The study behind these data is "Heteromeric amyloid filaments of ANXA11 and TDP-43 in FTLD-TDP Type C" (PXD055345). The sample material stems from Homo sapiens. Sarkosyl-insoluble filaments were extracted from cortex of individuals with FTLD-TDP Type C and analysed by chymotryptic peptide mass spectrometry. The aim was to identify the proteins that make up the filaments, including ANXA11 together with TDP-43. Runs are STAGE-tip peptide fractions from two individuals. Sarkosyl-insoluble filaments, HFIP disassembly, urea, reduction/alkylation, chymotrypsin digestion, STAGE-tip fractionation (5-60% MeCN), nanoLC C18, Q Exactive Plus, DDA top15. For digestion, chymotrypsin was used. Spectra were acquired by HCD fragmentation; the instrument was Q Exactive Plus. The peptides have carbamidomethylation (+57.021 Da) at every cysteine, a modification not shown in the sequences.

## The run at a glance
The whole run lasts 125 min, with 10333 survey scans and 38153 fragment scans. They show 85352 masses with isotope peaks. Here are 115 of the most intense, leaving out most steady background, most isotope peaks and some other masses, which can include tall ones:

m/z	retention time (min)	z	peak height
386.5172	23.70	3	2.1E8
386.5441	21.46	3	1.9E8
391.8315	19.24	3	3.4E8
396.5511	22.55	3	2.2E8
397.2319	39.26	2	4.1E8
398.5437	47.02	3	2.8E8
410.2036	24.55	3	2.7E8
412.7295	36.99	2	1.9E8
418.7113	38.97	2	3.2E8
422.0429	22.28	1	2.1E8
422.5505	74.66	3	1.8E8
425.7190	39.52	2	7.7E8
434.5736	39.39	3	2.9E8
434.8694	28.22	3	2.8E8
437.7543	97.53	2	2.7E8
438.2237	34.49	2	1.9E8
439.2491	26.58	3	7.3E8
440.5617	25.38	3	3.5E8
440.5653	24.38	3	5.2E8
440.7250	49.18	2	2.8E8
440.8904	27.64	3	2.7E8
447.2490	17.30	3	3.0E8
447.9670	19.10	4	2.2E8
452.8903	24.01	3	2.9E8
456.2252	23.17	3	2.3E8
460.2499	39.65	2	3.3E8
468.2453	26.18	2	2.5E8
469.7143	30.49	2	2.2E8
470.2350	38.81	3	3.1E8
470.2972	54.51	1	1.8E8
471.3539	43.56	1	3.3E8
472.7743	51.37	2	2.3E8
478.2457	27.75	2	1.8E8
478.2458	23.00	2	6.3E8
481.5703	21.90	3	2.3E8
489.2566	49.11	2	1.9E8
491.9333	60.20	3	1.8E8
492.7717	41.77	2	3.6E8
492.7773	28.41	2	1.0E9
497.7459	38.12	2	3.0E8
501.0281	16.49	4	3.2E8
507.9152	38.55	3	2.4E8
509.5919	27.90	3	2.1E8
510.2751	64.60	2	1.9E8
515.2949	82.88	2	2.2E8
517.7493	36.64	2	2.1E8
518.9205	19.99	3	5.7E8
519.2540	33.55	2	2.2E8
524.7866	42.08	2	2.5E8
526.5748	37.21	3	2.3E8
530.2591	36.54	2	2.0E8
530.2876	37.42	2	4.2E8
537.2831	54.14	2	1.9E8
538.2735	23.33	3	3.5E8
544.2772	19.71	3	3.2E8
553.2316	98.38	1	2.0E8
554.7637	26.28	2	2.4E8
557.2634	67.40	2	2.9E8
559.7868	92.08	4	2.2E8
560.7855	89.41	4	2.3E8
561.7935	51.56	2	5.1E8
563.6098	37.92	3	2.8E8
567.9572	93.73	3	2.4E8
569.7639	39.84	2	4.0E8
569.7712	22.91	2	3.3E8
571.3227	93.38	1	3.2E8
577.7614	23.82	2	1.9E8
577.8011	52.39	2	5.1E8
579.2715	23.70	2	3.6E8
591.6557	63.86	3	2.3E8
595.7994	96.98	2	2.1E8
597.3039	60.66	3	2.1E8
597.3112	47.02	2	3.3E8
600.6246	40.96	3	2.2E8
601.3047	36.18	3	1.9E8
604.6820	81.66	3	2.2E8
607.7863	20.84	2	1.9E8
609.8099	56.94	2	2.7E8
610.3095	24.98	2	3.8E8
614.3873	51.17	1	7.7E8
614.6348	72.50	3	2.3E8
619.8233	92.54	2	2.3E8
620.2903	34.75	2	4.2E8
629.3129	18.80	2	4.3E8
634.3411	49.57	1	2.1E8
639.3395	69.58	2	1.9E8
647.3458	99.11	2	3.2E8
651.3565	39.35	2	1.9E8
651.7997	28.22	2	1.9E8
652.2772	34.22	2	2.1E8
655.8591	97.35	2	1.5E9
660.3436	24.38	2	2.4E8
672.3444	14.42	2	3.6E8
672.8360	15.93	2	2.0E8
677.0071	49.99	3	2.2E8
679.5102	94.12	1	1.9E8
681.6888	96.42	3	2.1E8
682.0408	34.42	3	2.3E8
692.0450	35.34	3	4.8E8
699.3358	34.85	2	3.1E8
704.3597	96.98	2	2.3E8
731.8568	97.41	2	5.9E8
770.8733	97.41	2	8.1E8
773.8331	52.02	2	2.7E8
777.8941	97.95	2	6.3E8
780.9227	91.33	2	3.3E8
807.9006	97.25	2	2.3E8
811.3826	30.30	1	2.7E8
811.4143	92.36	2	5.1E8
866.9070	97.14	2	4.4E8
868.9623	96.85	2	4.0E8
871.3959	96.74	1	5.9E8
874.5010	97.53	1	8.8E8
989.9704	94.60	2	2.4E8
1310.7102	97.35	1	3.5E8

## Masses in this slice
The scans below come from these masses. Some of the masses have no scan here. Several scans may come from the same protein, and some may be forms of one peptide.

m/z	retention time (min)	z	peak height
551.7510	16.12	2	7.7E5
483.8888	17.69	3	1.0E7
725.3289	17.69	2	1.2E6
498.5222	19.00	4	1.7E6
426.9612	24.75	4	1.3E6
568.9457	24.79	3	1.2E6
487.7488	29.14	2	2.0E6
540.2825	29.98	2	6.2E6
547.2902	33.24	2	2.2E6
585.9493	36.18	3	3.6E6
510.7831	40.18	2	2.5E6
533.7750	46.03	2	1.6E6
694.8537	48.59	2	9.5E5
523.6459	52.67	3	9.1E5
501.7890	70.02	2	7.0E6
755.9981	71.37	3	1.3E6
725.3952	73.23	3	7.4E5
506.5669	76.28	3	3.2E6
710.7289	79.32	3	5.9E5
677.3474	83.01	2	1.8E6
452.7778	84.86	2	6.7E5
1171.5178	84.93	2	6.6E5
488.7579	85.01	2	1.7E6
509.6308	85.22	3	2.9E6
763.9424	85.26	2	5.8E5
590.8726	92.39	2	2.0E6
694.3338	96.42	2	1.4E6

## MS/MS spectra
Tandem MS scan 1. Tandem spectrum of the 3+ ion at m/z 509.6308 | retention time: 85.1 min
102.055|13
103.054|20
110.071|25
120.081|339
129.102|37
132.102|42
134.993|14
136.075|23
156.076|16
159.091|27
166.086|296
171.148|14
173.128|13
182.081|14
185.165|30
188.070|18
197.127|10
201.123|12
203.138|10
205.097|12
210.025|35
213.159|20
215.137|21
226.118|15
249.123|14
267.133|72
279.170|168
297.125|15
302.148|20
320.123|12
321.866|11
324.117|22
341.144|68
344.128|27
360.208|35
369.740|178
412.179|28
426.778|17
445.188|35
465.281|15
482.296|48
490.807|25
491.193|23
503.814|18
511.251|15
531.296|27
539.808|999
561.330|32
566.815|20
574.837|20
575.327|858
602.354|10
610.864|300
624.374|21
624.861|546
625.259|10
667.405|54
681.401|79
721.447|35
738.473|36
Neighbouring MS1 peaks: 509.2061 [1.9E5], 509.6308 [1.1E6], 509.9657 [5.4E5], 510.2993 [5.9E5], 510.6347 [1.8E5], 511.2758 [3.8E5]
Potential peptides:
1) RRAVGVVPQDAVLF, probability 90%
Protein: Iron-sulfur clusters transporter ABCB7, mitochondrial (ABCB7, O75027)
Assigned peaks: {"166.09": "y1 +F", "279.17": "y2 +L", "738.47": "b7", "369.74": "b7(2+)", "482.30": "b9(2+) +PQ", "539.81": "b10(2+) +D", "575.33": "b11(2+) +A", "624.86": "b12(2+) +V", "681.40": "b13(2+) +L", "721.45": "b7-NH3", "531.30": "b10-NH3(2+)", "566.82": "b11-NH3(2+)", "185.17": "internal VL-CO", "197.13": "internal VP", "213.16": "internal VL", "226.12": "internal PQ", "341.14": "internal PQD", "412.18": "internal PQDA", "511.25": "internal PQDAV", "120.08": "F immonium"}

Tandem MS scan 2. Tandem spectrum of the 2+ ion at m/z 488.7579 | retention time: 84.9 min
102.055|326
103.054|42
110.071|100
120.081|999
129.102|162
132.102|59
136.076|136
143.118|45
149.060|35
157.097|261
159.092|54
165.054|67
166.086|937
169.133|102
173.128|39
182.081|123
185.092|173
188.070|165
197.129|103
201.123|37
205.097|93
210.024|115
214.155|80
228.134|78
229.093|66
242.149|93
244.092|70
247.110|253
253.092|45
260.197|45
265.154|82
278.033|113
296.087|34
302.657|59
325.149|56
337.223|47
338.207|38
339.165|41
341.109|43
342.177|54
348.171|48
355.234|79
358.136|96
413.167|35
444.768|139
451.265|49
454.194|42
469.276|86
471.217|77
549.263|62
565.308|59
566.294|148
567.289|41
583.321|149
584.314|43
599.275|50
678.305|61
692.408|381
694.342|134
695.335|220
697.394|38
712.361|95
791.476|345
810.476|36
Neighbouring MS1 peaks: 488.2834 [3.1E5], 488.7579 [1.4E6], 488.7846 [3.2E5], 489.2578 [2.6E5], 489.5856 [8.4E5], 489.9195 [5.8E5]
Potential peptides:
1) QILNNEVF, probability 99%
Protein: Cytoplasmic FMR1-interacting protein 2 (CYFIP2, Q96F07)
Assigned peaks: {"166.09": "y1 +F", "265.15": "y2 +V", "242.15": "b2 +QI", "355.23": "b3 +L", "469.28": "b4 +N", "583.32": "b5 +N", "712.36": "b6 +E", "337.22": "b3-H2O", "338.21": "b3-NH3", "451.27": "b4-H2O", "565.31": "b5-H2O", "566.29": "b5-NH3", "695.34": "b6-NH3", "214.16": "a2", "228.13": "internal LN", "229.09": "internal NN", "244.09": "internal NE", "342.18": "internal LNN", "358.14": "internal NNE", "471.22": "internal LNNE", "102.06": "E immonium", "120.08": "F immonium"}
Likely co-fragmented peptide: SPVSRIGLF/2 at m/z 488.28, with b2 185.09, y6 692.41, b7 697.39, y7 791.48, b8 810.48

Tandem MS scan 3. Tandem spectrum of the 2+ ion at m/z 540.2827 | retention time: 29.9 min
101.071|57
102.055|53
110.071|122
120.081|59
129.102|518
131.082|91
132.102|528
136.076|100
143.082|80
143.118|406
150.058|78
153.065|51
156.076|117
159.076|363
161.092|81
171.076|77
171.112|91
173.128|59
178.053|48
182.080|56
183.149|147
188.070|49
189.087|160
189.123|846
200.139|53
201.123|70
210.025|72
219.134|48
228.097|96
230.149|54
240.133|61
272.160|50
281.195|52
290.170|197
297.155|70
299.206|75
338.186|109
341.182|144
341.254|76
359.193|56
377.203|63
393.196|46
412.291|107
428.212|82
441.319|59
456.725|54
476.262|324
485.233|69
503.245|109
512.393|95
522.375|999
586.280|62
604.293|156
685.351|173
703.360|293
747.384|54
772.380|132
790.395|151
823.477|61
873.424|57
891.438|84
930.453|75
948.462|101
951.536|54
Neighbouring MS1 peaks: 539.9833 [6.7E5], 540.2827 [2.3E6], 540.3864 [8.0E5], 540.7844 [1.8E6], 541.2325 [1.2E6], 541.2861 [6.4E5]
Potential peptides:
1) TGTKDTVSTGL, probability 99%
Protein: Perilipin-4 (PLIN4, Q96Q06)
Assigned peaks: {"132.10": "y1 +L", "189.12": "y2 +G", "290.17": "y3 +T", "377.20": "y4 +S", "159.08": "b2 +TG", "503.25": "b5 +TKD", "604.29": "b6 +T", "703.36": "b7 +V", "790.40": "b8 +S", "891.44": "b9 +T", "948.46": "b10 +G", "171.11": "y2-H2O", "272.16": "y3-H2O", "359.19": "y4-H2O", "485.23": "b5-H2O", "586.28": "b6-H2O", "685.35": "b7-H2O", "772.38": "b8-H2O", "873.42": "b9-H2O", "930.45": "b10-H2O", "131.08": "a2", "161.09": "internal ST-CO", "171.08": "internal ST-H2O", "173.13": "internal TV-CO", "189.09": "internal ST", "201.12": "internal TV", "230.15": "internal TK"}

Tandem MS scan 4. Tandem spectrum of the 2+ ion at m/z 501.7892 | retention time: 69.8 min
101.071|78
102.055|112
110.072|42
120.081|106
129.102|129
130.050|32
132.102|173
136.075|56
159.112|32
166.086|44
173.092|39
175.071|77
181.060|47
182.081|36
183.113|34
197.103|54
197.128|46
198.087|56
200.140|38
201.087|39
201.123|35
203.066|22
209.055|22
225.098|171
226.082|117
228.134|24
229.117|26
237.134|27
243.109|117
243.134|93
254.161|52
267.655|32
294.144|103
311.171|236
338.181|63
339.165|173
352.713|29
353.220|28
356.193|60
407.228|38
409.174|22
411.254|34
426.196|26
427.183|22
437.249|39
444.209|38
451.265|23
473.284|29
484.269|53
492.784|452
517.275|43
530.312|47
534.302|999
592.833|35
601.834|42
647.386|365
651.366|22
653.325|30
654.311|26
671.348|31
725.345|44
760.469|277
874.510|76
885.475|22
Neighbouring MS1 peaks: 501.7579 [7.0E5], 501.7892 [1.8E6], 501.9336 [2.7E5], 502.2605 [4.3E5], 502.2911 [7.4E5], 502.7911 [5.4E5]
Potential peptides:
1) QNILPRVY, probability 99%
Protein: Cytoplasmic FMR1-interacting protein 2 (CYFIP2, Q96F07)
Assigned peaks: {"182.08": "y1 +Y", "437.25": "y3 +RV", "534.30": "y4 +P", "267.66": "y4(2+)", "647.39": "y5 +L", "760.47": "y6 +I", "874.51": "y7 +N", "243.11": "b2 +QN", "356.19": "b3 +I", "411.25": "b7(2+)", "517.28": "y4-NH3", "225.10": "b2-H2O", "226.08": "b2-NH3", "338.18": "b3-H2O", "339.17": "b3-NH3", "451.27": "b4-H2O", "352.71": "b6-H2O(2+)", "101.07": "a1", "492.78": "precursor-H2O(2+)", "200.14": "internal NI-CO", "228.13": "internal NI", "254.16": "internal PR", "136.08": "Y immonium"}

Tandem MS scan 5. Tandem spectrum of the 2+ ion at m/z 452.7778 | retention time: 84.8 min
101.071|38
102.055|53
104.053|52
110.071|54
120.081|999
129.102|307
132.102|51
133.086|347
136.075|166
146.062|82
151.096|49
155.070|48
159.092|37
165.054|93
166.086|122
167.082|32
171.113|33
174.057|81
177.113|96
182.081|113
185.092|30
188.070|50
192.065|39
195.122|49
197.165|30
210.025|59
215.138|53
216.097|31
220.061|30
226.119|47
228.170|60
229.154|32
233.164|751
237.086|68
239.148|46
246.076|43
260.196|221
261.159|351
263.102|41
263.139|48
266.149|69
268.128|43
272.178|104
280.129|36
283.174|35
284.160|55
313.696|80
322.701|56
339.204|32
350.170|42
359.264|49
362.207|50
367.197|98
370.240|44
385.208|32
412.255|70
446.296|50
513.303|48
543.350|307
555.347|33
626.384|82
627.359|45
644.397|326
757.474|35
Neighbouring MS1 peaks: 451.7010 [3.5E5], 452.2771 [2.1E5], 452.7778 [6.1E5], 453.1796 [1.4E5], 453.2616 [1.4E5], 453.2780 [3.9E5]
Potential peptides:
1) FLTPSVKL, probability 99%
Protein: Guanine nucleotide-binding protein-like 1 (GNL1, P36915)
Assigned peaks: {"132.10": "y1 +L", "260.20": "y2 +K", "359.26": "y3 +V", "446.30": "y4 +S", "543.35": "y5 +P", "272.18": "y5(2+)", "644.40": "y6 +T", "322.70": "y6(2+)", "757.47": "y7 +L", "261.16": "b2 +FL", "362.21": "b3 +T", "215.14": "y4-NH3(2+)", "626.38": "y6-H2O", "313.70": "y6-H2O(2+)", "370.24": "y7-H2O(2+)", "233.16": "a2", "167.08": "internal PS-H2O", "185.09": "internal PS", "228.17": "internal VK", "266.15": "internal PSV-H2O", "284.16": "internal PSV", "385.21": "internal TPSV", "412.26": "internal PSVK", "120.08": "F immonium"}

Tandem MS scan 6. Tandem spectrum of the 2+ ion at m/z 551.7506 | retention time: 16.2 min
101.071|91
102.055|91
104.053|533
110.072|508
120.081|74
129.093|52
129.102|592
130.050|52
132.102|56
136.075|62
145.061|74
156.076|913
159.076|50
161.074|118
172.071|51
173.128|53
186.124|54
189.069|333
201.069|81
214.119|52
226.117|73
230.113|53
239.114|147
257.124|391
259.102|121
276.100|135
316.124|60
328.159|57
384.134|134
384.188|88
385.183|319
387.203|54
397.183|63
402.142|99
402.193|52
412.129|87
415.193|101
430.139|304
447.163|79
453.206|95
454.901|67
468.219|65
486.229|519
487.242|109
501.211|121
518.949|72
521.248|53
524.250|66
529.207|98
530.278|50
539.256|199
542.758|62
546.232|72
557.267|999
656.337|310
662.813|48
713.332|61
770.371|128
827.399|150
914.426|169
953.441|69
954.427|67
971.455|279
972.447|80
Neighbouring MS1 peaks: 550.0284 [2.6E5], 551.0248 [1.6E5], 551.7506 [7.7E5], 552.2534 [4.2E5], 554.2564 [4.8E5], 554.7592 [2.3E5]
Potential peptides:
1) MGSGNVATGATH, probability 99%
Protein: Perilipin-4 (PLIN4, Q96Q06)
Assigned peaks: {"156.08": "y1 +H", "257.12": "y2 +T", "328.16": "y3 +A", "385.18": "y4 +G", "486.23": "y5 +T", "557.27": "y6 +A", "656.34": "y7 +V", "770.37": "y8 +N", "827.40": "y9 +G", "914.43": "y10 +S", "971.46": "y11 +G", "189.07": "b2 +MG", "276.10": "b3 +S", "447.16": "b5 +GN", "546.23": "b6 +V", "239.11": "y2-H2O", "468.22": "y5-H2O", "539.26": "y6-H2O", "953.44": "y11-H2O", "954.43": "y11-NH3", "430.14": "b5-NH3", "529.21": "b6-NH3", "161.07": "a2", "145.06": "internal GS", "159.08": "internal TG", "172.07": "internal GN", "186.12": "internal NV-CO", "214.12": "internal NV", "230.11": "internal ATG", "259.10": "internal SGN", "316.12": "internal GSGN", "104.05": "M immonium", "110.07": "H immonium"}

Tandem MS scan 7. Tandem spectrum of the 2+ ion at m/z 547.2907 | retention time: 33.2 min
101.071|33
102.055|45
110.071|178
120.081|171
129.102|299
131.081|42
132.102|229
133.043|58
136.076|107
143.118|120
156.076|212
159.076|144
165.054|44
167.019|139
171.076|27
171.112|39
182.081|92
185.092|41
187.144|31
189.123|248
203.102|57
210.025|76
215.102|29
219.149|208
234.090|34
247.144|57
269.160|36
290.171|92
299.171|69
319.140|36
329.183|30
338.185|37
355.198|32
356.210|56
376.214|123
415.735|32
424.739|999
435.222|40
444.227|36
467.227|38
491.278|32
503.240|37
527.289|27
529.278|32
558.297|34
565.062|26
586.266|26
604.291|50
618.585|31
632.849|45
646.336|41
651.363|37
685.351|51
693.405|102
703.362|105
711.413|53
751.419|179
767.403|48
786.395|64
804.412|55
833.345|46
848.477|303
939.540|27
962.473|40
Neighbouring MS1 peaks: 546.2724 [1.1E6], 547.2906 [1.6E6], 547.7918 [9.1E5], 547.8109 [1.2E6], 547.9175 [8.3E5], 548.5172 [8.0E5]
Potential peptides:
1) TGTKDTVTTGL, probability 99%
Protein: Perilipin-4 (PLIN4, Q96Q06)
Assigned peaks: {"132.10": "y1 +L", "189.12": "y2 +G", "290.17": "y3 +T", "159.08": "b2 +TG", "503.24": "b5 +TKD", "604.29": "b6 +T", "703.36": "b7 +V", "804.41": "b8 +T", "962.47": "b10 +TG", "171.11": "y2-H2O", "685.35": "b7-H2O", "786.40": "b8-H2O", "444.23": "b9-H2O(2+)", "131.08": "a2"}

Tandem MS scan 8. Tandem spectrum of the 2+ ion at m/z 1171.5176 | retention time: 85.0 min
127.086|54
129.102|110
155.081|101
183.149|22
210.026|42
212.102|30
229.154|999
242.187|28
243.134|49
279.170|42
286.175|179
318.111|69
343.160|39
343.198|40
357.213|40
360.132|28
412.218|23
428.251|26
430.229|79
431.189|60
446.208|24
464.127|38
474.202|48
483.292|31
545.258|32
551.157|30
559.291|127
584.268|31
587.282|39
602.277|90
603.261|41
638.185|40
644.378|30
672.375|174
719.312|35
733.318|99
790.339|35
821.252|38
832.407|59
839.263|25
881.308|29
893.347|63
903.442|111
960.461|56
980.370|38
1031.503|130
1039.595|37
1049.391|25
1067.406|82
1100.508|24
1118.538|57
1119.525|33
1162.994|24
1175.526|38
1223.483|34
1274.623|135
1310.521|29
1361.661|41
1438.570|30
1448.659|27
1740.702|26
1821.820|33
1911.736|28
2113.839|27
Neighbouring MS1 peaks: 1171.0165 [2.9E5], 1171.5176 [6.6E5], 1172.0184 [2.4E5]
Potential peptides:
1) ITDVMICAGASGVSSCMGDSGGPL, probability 90%
Protein: Chymotrypsinogen B2 (CTRB2, Q6GPI1) (or a close relative)
Assigned peaks: {"229.15": "y2 +PL", "286.18": "y3 +G", "343.20": "y4 +G", "430.23": "y5 +S", "545.26": "y6 +D", "602.28": "y7 +G", "733.32": "y8 +M", "893.35": "y9 +C", "980.37": "y10 +S", "1067.41": "y11 +S", "1223.48": "y13 +GV", "1310.52": "y14 +S", "1438.57": "y16 +GA", "1119.53": "b11", "2113.84": "b22", "412.22": "y5-H2O", "584.27": "y7-H2O", "1049.39": "y11-H2O", "1162.99": "precursor-NH3(2+)", "127.09": "internal GP-CO", "155.08": "internal GP", "212.10": "internal GGP", "360.13": "internal CAGA", "464.13": "internal CMGD"}

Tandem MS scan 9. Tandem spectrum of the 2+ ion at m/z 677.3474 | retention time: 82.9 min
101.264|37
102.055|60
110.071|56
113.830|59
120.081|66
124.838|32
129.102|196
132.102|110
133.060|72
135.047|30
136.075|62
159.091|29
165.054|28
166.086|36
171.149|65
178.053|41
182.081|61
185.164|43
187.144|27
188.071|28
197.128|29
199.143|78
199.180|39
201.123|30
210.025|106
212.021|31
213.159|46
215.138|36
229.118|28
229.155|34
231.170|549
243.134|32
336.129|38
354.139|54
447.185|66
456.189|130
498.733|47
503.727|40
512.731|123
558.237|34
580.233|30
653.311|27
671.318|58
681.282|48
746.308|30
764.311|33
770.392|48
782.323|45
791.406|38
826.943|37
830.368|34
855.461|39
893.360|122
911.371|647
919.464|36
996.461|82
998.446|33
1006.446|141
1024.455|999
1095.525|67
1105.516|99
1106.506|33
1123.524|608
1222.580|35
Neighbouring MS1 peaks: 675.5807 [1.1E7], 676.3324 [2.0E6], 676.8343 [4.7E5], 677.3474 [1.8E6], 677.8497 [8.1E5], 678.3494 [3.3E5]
Potential peptides:
1) ESHPETTELVVL, probability 99%
Protein: Guanine nucleotide-binding protein-like 1 (GNL1, P36915)
Assigned peaks: {"132.10": "y1 +L", "231.17": "y2 +V", "354.14": "b3 +ESH", "580.23": "b5 +PE", "681.28": "b6 +T", "782.32": "b7 +T", "911.37": "b8 +E", "456.19": "b8(2+)", "1024.46": "b9 +L", "512.73": "b9(2+)", "1123.52": "b10 +V", "1222.58": "b11 +V", "213.16": "y2-H2O", "336.13": "b3-H2O", "764.31": "b7-H2O", "893.36": "b8-H2O", "447.19": "b8-H2O(2+)", "1006.45": "b9-H2O", "503.73": "b9-H2O(2+)", "1105.52": "b10-H2O", "102.06": "a1", "996.46": "a9", "1095.53": "a10", "171.15": "internal VV-CO", "199.14": "internal VV", "215.14": "internal EL-CO", "243.13": "internal EL", "558.24": "internal PETTE", "671.32": "internal PETTEL", "110.07": "H immonium"}

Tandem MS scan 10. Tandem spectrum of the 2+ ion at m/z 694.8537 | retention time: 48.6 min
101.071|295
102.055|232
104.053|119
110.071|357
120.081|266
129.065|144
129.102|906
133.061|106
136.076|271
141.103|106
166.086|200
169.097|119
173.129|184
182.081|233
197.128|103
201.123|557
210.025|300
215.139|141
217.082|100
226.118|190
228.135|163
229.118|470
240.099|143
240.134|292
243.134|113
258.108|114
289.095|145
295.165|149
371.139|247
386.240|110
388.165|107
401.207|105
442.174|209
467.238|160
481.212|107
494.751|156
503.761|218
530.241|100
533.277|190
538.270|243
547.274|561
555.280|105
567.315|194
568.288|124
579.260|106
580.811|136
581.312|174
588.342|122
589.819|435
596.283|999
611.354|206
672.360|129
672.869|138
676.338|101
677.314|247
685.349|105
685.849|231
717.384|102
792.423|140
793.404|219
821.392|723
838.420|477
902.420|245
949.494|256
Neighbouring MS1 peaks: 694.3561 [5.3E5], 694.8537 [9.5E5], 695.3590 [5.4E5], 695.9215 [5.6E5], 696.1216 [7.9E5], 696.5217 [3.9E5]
Potential peptides:
1) RFYEPQKGSIY picked at isotope +1, probability 99%
Protein: Iron-sulfur clusters transporter ABCB7, mitochondrial (ABCB7, O75027)
Assigned peaks: {"182.08": "y1 +Y", "295.17": "y2 +I", "567.32": "y5 +KGS", "792.42": "y7 +PQ", "467.24": "b3 +RFY", "596.28": "b4 +E", "821.39": "b6 +PQ", "949.49": "b7 +K", "503.76": "b8(2+) +G", "547.27": "b9(2+) +S", "579.26": "b4-NH3", "494.75": "b8-H2O(2+)", "538.27": "b9-H2O(2+)", "568.29": "a4", "793.40": "a6", "685.35": "precursor-H2O(2+)", "685.85": "precursor-NH3(2+)", "386.24": "internal KGSI", "611.35": "internal PQKGSI", "101.07": "Q immonium", "102.06": "E immonium", "120.08": "F immonium", "136.08": "Y immonium"}

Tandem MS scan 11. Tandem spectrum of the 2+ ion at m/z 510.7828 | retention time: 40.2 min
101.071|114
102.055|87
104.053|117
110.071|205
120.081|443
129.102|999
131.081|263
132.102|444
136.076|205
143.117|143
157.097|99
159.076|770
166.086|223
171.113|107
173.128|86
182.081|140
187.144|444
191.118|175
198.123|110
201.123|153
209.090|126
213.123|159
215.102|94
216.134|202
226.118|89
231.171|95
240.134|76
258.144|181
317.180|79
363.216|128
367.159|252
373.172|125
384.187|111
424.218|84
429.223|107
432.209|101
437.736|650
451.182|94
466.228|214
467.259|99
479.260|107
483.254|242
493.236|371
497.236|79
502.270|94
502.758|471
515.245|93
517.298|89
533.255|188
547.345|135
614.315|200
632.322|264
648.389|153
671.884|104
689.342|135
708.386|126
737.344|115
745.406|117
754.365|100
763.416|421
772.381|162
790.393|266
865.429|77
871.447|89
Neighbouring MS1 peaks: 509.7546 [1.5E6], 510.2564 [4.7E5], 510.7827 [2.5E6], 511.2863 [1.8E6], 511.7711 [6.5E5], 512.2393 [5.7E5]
Potential peptides:
1) TGVDTSKTVL, probability 99%
Protein: Perilipin-4 (PLIN4, Q96Q06)
Assigned peaks: {"132.10": "y1 +L", "231.17": "y2 +V", "547.35": "y5 +SKT", "648.39": "y6 +T", "763.42": "y7 +D", "159.08": "b2 +TG", "258.14": "b3 +V", "373.17": "b4 +D", "689.34": "b7 +TSK", "790.39": "b8 +T", "745.41": "y7-H2O", "240.13": "b3-H2O", "772.38": "b8-H2O", "871.45": "b9-H2O", "131.08": "a2", "502.27": "precursor-NH3(2+)", "317.18": "internal TSK", "432.21": "internal DTSK"}

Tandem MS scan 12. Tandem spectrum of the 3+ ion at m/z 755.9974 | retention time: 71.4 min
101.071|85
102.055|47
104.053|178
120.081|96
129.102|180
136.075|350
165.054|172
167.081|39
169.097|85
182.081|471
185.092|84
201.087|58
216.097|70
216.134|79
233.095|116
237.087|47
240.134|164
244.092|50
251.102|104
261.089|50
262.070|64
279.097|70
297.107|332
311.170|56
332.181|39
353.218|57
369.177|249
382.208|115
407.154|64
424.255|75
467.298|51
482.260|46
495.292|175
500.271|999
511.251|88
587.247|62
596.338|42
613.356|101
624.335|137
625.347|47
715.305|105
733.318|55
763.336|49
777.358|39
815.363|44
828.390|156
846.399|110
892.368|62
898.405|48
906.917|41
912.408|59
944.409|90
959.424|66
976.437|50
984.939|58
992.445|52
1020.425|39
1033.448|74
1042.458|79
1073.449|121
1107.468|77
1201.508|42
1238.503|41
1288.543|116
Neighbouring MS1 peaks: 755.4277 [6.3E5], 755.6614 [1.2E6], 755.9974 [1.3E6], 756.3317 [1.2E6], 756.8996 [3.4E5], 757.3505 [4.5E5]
Potential peptides:
1) EMSKEQLMSQEERSFQDY picked at isotope +1, probability 99%
Protein: Guanine nucleotide-binding protein-like 1 (GNL1, P36915)
Assigned peaks: {"182.08": "y1 +Y", "297.11": "y2 +D", "815.36": "y6", "944.41": "y7 +E", "1073.45": "y8 +E", "1201.51": "y9 +Q", "1288.54": "y10 +S", "959.42": "y15(2+)", "261.09": "b2 +EM", "733.32": "b6", "846.40": "b7 +L", "984.94": "b16(2+)", "1042.46": "b17(2+) +D", "279.10": "y2-H2O", "407.15": "y3-H2O", "587.25": "b5-H2O", "715.31": "b6-H2O", "828.39": "b7-H2O", "912.41": "b15-NH3(2+)", "976.44": "b16-NH3(2+)", "1033.45": "b17-H2O(2+)", "102.06": "a1", "233.10": "a2", "216.10": "internal SQ", "216.13": "internal SK", "244.09": "internal QD", "101.07": "Q immonium", "104.05": "M immonium", "120.08": "F immonium", "136.08": "Y immonium"}

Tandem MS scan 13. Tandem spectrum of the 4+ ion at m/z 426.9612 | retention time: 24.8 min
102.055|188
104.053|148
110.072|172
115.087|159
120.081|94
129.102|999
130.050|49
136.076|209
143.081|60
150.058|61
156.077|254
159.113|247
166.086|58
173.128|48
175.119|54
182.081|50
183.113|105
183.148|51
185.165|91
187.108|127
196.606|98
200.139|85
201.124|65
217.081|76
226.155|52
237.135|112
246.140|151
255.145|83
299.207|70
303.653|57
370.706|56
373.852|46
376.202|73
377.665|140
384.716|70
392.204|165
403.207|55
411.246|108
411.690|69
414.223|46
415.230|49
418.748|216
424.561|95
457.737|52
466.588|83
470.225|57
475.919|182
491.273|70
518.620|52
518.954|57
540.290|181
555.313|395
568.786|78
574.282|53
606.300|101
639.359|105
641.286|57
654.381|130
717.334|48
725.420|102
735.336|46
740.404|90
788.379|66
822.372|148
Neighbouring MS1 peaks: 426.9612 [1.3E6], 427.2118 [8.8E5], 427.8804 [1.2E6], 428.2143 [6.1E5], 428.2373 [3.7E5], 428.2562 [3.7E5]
Potential peptides:
1) MKSVETDSSTVEHVR, probability 90%
Protein: Cytoplasmic FMR1-interacting protein 2 (CYFIP2, Q96F07)
Assigned peaks: {"175.12": "y1 +R", "411.25": "y3 +HV", "540.29": "y4 +E", "639.36": "y5 +V", "740.40": "y6 +T", "370.71": "y6(2+)", "414.22": "y7(2+) +S", "457.74": "y8(2+) +S", "102.06": "E immonium", "104.05": "M immonium", "110.07": "H immonium"}

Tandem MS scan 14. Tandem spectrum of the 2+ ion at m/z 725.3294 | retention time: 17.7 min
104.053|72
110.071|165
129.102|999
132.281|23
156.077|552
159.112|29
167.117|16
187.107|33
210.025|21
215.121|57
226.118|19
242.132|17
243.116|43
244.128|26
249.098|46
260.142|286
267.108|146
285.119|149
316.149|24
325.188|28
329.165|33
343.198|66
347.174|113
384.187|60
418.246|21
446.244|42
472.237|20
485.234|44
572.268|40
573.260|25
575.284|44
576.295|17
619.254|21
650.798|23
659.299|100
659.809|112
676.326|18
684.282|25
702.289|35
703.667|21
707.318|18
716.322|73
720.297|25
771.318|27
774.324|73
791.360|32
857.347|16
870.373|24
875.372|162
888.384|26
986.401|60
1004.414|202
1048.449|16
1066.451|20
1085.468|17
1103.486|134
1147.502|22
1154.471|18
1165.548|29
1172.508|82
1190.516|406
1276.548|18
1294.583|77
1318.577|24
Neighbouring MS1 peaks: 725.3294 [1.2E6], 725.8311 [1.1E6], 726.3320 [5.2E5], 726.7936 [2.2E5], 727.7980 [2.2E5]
Relative to scan 13, the neutral mass is about 255.17 Da lighter. Shifted by that mass: that scan's y3 to 156.08 (y1 here), y4 to 285.12 (y2 here), y5 to 384.19 (y3 here), y6 to 485.23 (y4 here).
Potential peptides:
1) MKSVETDSSTVEH, probability 99%
Protein: Cytoplasmic FMR1-interacting protein 2 (CYFIP2, Q96F07)
Assigned peaks: {"156.08": "y1 +H", "285.12": "y2 +E", "384.19": "y3 +V", "485.23": "y4 +T", "572.27": "y5 +S", "659.30": "y6 +S", "774.32": "y7 +D", "875.37": "y8 +T", "1004.41": "y9 +E", "1103.49": "y10 +V", "1190.52": "y11 +S", "659.81": "y12(2+) +K", "260.14": "b2 +MK", "347.17": "b3 +S", "446.24": "b4 +V", "575.28": "b5 +E", "791.36": "b7 +TD", "1165.55": "b11", "1294.58": "b12 +E", "267.11": "y2-H2O", "986.40": "y9-H2O", "1085.47": "y10-H2O", "1172.51": "y11-H2O", "650.80": "y12-H2O(2+)", "242.13": "b2-H2O", "243.12": "b2-NH3", "329.17": "b3-H2O", "418.25": "a4", "716.32": "precursor-H2O(2+)", "159.11": "internal SV-CO", "187.11": "internal SV", "316.15": "internal SVE", "104.05": "M immonium", "110.07": "H immonium"}

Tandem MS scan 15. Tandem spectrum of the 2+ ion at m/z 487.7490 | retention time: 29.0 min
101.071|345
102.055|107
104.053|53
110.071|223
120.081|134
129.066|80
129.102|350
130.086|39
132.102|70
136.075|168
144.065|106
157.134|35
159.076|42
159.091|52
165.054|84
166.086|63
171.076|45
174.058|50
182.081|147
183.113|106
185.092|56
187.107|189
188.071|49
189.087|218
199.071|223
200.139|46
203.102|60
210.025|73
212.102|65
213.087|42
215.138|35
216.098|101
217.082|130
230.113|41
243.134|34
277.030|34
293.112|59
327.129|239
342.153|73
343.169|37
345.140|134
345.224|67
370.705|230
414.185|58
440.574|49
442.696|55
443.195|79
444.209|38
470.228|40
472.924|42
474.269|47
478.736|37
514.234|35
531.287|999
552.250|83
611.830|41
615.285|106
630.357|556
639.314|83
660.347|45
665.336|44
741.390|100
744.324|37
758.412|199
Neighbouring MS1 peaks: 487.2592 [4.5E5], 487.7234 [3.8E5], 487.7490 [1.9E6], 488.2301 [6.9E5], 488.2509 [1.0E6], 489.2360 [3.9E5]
Potential peptides:
1) DTQVGERGL, probability 99%
Protein: Iron-sulfur clusters transporter ABCB7, mitochondrial (ABCB7, O75027)
Assigned peaks: {"132.10": "y1 +L", "345.22": "y3 +RG", "474.27": "y4 +E", "531.29": "y5 +G", "630.36": "y6 +V", "758.41": "y7 +Q", "217.08": "b2 +DT", "345.14": "b3 +Q", "444.21": "b4 +V", "741.39": "y7-NH3", "370.71": "y7-H2O(2+)", "199.07": "b2-H2O", "327.13": "b3-H2O", "189.09": "a2", "212.10": "internal TQ-H2O", "230.11": "internal TQ", "101.07": "Q immonium", "102.06": "E immonium"}

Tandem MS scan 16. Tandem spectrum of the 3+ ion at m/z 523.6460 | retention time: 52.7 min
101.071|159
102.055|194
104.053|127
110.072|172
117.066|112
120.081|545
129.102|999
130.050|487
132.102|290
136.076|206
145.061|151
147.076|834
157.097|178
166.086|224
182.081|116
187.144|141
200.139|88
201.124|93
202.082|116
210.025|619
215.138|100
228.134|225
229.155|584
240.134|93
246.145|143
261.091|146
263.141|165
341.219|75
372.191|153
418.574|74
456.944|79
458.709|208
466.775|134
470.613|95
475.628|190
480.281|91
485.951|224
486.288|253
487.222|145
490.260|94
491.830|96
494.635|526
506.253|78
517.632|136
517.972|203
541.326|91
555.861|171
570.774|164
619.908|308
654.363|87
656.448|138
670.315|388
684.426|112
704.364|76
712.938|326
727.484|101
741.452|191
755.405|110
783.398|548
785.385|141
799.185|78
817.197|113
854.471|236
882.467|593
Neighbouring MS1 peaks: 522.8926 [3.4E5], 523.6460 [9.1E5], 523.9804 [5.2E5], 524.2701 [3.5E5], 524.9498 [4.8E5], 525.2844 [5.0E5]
Potential peptides:
1) SGGEKQRVAIARAIL, probability 99%
Protein: Iron-sulfur clusters transporter ABCB7, mitochondrial (ABCB7, O75027)
Assigned peaks: {"132.10": "y1 +L", "656.45": "y6", "727.48": "y7 +A", "491.83": "y9(2+) +RV", "555.86": "y10(2+) +Q", "619.91": "y11(2+) +K", "684.43": "y12(2+) +E", "712.94": "y13(2+) +G", "475.63": "y13(3+)", "741.45": "y14(2+) +G", "494.64": "y14(3+)", "145.06": "b2 +SG", "202.08": "b3 +G", "372.19": "b7(2+)", "654.36": "b13-NH3(2+)", "117.07": "a2", "517.97": "precursor-NH3(3+)", "101.07": "Q immonium", "102.06": "E immonium"}

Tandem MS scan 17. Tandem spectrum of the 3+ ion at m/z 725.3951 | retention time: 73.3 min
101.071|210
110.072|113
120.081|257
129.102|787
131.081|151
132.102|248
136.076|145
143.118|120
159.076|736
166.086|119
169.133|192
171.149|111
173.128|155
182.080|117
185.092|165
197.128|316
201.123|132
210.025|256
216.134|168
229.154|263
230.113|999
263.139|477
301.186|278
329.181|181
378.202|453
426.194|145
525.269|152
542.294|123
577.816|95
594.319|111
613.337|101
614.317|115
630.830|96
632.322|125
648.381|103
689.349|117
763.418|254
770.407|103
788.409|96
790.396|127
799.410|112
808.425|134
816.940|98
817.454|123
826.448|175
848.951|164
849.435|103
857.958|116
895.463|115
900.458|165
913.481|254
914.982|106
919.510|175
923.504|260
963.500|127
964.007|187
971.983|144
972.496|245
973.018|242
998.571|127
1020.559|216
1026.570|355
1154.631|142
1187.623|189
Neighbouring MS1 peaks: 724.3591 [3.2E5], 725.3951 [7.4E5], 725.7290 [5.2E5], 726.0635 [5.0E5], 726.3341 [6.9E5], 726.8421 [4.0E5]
Against scan 11, this peptide measures about 1153.61 Da heavier. Shared peaks include that scan's b2, y1, y6 and y7.
Potential peptides:
1) TGAVNVARGSIQTGVDTSKTVL, probability 99%
Protein: Perilipin-4 (PLIN4, Q96Q06)
Assigned peaks: {"132.10": "y1 +L", "648.38": "y6", "763.42": "y7 +D", "919.51": "y9 +GV", "1020.56": "y10 +T", "816.94": "y16(2+)", "923.50": "y18(2+) +NV", "159.08": "b2 +TG", "230.11": "b3 +A", "329.18": "b4 +V", "542.29": "b6 +NV", "613.34": "b7 +A", "826.45": "b9 +RG", "913.48": "b10 +S", "1026.57": "b11 +I", "1154.63": "b12 +Q", "577.82": "b12(2+)", "972.50": "b20(2+)", "808.43": "y16-NH3(2+)", "857.96": "y17-NH3(2+)", "914.98": "y18-NH3(2+)", "426.19": "b5-NH3", "525.27": "b6-NH3", "895.46": "b10-H2O", "849.44": "b18-NH3(2+)", "963.50": "b20-H2O(2+)", "964.01": "b20-NH3(2+)", "131.08": "a2", "301.19": "a4", "998.57": "a11", "173.13": "internal SI-CO", "201.12": "internal SI", "216.13": "internal SK", "101.07": "Q immonium"}

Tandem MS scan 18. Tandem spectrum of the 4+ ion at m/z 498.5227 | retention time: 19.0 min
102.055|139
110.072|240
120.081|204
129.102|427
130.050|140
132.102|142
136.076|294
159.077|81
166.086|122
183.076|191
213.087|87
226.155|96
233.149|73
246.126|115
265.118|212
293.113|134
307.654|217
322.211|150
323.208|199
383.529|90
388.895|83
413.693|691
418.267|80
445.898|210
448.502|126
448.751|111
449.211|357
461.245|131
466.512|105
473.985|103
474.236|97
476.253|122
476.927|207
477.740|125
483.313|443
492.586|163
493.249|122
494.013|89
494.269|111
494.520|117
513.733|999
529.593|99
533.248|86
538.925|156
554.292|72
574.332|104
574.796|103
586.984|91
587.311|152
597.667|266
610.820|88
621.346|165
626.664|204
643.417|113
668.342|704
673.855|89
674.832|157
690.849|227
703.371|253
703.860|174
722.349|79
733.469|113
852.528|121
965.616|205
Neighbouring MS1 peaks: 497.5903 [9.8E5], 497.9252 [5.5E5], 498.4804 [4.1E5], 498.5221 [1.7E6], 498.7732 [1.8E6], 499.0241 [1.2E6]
Potential peptides:
1) (ac)-SAPDEGRRDPPKPKGKTL, probability 90%
Protein: Perilipin-4 (PLIN4, Q96Q06)
Assigned peaks: {"132.10": "y1 +L", "233.15": "y2 +T", "418.27": "y4 +GK", "643.42": "y6 +PK", "322.21": "y6(2+)", "965.62": "y9 +PPK", "483.31": "y9(2+)", "597.67": "y16(3+)", "448.50": "y16(4+)", "621.35": "y17(3+) +A", "130.05": "b1 +(ac)-S", "513.73": "b9(2+)", "674.83": "b12(2+) +PPK", "586.98": "b16(3+)", "183.08": "b2-H2O", "102.06": "a1", "494.27": "precursor-NH3(4+)", "323.21": "internal PPK", "448.75": "y16(4+) iso1", "494.52": "precursor-NH3(4+) iso1"}

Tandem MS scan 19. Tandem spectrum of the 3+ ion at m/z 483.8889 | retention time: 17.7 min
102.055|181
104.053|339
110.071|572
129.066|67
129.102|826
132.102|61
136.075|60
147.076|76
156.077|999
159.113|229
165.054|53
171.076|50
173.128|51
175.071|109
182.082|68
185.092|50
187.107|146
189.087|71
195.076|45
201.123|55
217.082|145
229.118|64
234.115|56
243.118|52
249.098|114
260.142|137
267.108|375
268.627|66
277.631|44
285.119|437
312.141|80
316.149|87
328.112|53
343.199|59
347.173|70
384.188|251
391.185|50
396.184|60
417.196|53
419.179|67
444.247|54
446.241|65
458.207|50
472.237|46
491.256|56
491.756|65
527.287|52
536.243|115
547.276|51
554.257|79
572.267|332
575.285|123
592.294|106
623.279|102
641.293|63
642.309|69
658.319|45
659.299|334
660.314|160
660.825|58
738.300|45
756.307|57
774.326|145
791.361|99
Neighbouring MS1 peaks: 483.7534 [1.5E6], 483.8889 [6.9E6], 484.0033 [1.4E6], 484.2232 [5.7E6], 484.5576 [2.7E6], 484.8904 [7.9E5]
Same neutral mass as scan 14, at another charge and at about the same time. Shared peaks include scan 14's b5, b7, y1, y2, y3, y5, y6 and y7.
Potential peptides:
1) MKSVETDSSTVEH, probability 99%
Protein: Cytoplasmic FMR1-interacting protein 2 (CYFIP2, Q96F07)
Assigned peaks: {"156.08": "y1 +H", "285.12": "y2 +E", "384.19": "y3 +V", "243.12": "y4(2+) +T", "572.27": "y5 +S", "659.30": "y6 +S", "774.33": "y7 +D", "260.14": "b2 +MK", "347.17": "b3 +S", "446.24": "b4 +V", "575.29": "b5 +E", "791.36": "b7 +TD", "396.18": "b7(2+)", "267.11": "y2-H2O", "234.12": "y4-H2O(2+)", "554.26": "y5-H2O", "277.63": "y5-H2O(2+)", "641.29": "y6-H2O", "658.32": "b6-H2O", "147.08": "internal SS-CO", "159.11": "internal SV-CO", "171.08": "internal ST-H2O", "173.13": "internal TV-CO", "175.07": "internal SS", "187.11": "internal SV", "189.09": "internal ST", "201.12": "internal TV", "217.08": "internal TD", "229.12": "internal VE", "316.15": "internal SVE", "417.20": "internal SVET", "444.25": "internal KSVE", "102.06": "E immonium", "104.05": "M immonium", "110.07": "H immonium"}

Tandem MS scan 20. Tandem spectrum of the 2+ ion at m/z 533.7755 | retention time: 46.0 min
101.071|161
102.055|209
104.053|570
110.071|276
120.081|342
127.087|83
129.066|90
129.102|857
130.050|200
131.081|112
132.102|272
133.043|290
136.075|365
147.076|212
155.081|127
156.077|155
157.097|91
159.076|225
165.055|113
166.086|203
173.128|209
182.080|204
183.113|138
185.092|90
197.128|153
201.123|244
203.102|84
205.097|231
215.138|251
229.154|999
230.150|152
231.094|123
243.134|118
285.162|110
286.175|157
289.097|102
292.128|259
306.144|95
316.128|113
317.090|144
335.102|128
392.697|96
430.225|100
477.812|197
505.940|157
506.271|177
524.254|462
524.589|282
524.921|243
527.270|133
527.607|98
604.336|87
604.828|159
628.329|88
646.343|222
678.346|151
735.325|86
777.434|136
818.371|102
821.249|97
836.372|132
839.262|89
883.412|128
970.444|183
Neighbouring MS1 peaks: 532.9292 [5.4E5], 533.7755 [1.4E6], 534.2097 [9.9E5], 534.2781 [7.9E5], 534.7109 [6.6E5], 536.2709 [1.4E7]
Potential peptides:
1) TGMDTTKTVL, probability 90%
Protein: Perilipin-4 (PLIN4, Q96Q06)
Assigned peaks: {"132.10": "y1 +L", "777.43": "y7", "159.08": "b2 +TG", "836.37": "b8", "818.37": "b8-H2O", "131.08": "a2", "104.05": "M immonium"}

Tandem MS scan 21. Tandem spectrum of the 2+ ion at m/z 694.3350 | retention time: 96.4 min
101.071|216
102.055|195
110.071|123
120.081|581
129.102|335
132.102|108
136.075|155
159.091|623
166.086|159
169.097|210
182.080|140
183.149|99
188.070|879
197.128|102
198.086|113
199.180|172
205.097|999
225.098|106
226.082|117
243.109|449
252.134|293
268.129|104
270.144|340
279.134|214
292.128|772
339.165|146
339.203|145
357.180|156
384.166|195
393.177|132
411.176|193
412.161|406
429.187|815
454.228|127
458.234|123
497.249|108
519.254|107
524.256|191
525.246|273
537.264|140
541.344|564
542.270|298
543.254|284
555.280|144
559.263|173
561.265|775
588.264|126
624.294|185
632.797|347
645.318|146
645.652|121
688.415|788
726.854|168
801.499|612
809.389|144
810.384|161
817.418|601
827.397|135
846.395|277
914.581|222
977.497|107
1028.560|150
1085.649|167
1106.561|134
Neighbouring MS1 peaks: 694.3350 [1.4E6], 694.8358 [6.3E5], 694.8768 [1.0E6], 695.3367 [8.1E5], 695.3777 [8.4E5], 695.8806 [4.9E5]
Potential peptides:
1) QNWLPSTPATSW, probability 99%
Protein: Perilipin-4 (PLIN4, Q96Q06)
Assigned peaks: {"205.10": "y1 +W", "292.13": "y2 +S", "393.18": "y3 +T", "561.27": "y5 +PA", "846.40": "y8 +PST", "243.11": "b2 +QN", "429.19": "b3 +W", "542.27": "b4 +L", "827.40": "b7 +PST", "543.25": "y5-H2O", "225.10": "b2-H2O", "226.08": "b2-NH3", "411.18": "b3-H2O", "412.16": "b3-NH3", "524.26": "b4-H2O", "525.25": "b4-NH3", "809.39": "b7-H2O", "810.38": "b7-NH3", "101.07": "a1", "169.10": "internal PA", "252.13": "internal TPA-H2O", "270.14": "internal TPA", "454.23": "internal PSTPA", "555.28": "internal PSTPAT", "159.09": "W immonium"}

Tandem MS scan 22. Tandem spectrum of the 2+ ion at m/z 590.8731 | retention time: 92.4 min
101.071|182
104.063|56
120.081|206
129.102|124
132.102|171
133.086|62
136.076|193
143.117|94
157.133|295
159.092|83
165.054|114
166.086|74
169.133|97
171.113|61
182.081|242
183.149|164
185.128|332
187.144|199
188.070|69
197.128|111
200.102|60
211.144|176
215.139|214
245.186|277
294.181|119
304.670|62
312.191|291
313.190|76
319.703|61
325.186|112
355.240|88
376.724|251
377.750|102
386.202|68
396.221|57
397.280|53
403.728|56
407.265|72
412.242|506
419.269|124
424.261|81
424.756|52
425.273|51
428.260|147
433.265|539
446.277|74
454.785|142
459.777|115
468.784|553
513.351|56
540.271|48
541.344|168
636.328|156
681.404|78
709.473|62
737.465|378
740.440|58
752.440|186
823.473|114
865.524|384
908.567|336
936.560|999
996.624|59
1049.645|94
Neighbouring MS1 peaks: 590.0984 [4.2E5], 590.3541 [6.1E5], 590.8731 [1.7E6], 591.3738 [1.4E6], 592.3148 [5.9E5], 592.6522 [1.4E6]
Potential peptides:
1) LASRIPVQALL, probability 99%
Protein: Guanine nucleotide-binding protein-like 1 (GNL1, P36915)
Assigned peaks: {"132.10": "y1 +L", "245.19": "y2 +L", "996.62": "y9", "185.13": "b2 +LA", "428.26": "b4 +SR", "541.34": "b5 +I", "319.70": "b6(2+) +P", "737.47": "b7 +V", "865.52": "b8 +Q", "433.27": "b8(2+)", "936.56": "b9 +A", "468.78": "b9(2+)", "1049.65": "b10 +L", "424.26": "b8-H2O(2+)", "424.76": "b8-NH3(2+)", "459.78": "b9-H2O(2+)", "157.13": "a2", "513.35": "a5", "709.47": "a7", "908.57": "a9", "169.13": "internal PV-CO", "183.15": "internal IP-CO", "197.13": "internal PV", "200.10": "internal QA", "211.14": "internal IP", "325.19": "internal PVQ", "396.22": "internal PVQA", "101.07": "Q immonium"}

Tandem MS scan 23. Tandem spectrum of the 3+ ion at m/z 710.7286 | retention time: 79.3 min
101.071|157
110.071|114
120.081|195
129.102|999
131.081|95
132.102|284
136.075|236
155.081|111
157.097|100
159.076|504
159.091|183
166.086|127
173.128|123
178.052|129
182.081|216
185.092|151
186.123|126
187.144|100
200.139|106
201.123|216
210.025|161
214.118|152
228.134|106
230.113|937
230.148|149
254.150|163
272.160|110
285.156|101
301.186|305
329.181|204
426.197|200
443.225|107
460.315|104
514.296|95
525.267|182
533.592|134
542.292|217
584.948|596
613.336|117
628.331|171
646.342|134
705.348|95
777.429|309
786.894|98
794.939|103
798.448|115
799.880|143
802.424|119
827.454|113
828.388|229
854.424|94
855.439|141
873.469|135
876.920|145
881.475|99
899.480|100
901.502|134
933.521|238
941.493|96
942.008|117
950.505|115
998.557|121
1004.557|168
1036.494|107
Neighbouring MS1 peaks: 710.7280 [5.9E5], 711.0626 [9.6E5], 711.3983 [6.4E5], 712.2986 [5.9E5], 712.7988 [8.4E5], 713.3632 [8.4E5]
Potential peptides:
1) TGAVNVAKGTVQAGVDTTKTVL, probability 99%
Protein: Perilipin-4 (PLIN4, Q96Q06)
Assigned peaks: {"132.10": "y1 +L", "460.32": "y4 +KTV", "777.43": "y7 +DTT", "933.52": "y9 +GV", "1004.56": "y10 +A", "794.94": "y16(2+)", "901.50": "y18(2+) +NV", "159.08": "b2 +TG", "230.11": "b3 +A", "329.18": "b4 +V", "443.23": "b5 +N", "542.29": "b6 +V", "613.34": "b7 +A", "798.45": "b9 +KG", "899.48": "b10 +T", "998.56": "b11 +V", "950.51": "b20(2+)", "426.20": "b5-NH3", "525.27": "b6-NH3", "881.48": "b10-H2O", "941.49": "b20-H2O(2+)", "942.01": "b20-NH3(2+)", "131.08": "a2", "301.19": "a4", "514.30": "a6", "228.13": "internal GAV", "285.16": "internal AVN", "101.07": "Q immonium"}

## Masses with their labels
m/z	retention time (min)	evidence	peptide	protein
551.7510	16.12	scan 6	MGSGNVATGATH	PLIN4
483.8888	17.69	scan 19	MKSVETDSSTVEH	CYFIP2
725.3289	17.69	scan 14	MKSVETDSSTVEH	CYFIP2
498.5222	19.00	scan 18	(ac)-SAPDEGRRDPPKPKGKTL	PLIN4
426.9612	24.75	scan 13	MKSVETDSSTVEHVR	CYFIP2
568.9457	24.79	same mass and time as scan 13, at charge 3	MKSVETDSSTVEHVR	CYFIP2
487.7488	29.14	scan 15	DTQVGERGL	ABCB7
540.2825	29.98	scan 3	TGTKDTVSTGL	PLIN4
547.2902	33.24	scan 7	TGTKDTVTTGL	PLIN4
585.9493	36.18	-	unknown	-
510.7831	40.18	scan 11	TGVDTSKTVL	PLIN4
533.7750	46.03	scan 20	TGMDTTKTVL	PLIN4
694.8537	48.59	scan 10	RFYEPQKGSIY picked at isotope +1	ABCB7
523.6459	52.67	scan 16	SGGEKQRVAIARAIL	ABCB7
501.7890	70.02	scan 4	QNILPRVY	CYFIP2
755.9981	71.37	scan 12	EMSKEQLMSQEERSFQDY picked at isotope +1	GNL1
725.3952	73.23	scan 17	TGAVNVARGSIQTGVDTSKTVL	PLIN4
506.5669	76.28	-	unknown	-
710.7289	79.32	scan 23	TGAVNVAKGTVQAGVDTTKTVL	PLIN4
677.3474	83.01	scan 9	ESHPETTELVVL	GNL1
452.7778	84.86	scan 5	FLTPSVKL	GNL1
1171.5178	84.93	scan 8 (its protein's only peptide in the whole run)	ITDVMICAGASGVSSCMGDSGGPL	CTRB2 (or a close relative) (rests on one peptide)
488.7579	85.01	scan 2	QILNNEVF	CYFIP2
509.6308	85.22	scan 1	RRAVGVVPQDAVLF	ABCB7
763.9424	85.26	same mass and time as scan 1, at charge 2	RRAVGVVPQDAVLF	ABCB7
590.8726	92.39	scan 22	LASRIPVQALL	GNL1
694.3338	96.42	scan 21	QNWLPSTPATSW	PLIN4

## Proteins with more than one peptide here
- Scans 1, 10, 15 and 16: 4 peptides of Iron-sulfur clusters transporter ABCB7, mitochondrial (ABCB7, O75027). These scans cover residues 520-530, 545-558, 599-607 and 610-624 of its 752 residues.
- Scans 2, 4, 13, 14 and 19: 4 peptides of Cytoplasmic FMR1-interacting protein 2 (CYFIP2, Q96F07). These scans cover residues 1053-1060, 1236-1243 and 1250-1264 of its 1278 residues.
- Scans 3, 6, 7, 11, 17, 18, 20, 21 and 23: 9 peptides of Perilipin-4 (PLIN4, Q96Q06). These scans cover residues 2-19, 166-198, 243-264, 595-605, 618-627, 1035-1046 and 1053-1064 of its 1371 residues.
- Scans 5, 9, 12 and 22: 4 peptides of Guanine nucleotide-binding protein-like 1 (GNL1, P36915). These scans cover residues 138-155, 402-409, 447-457 and 531-542 of its 607 residues.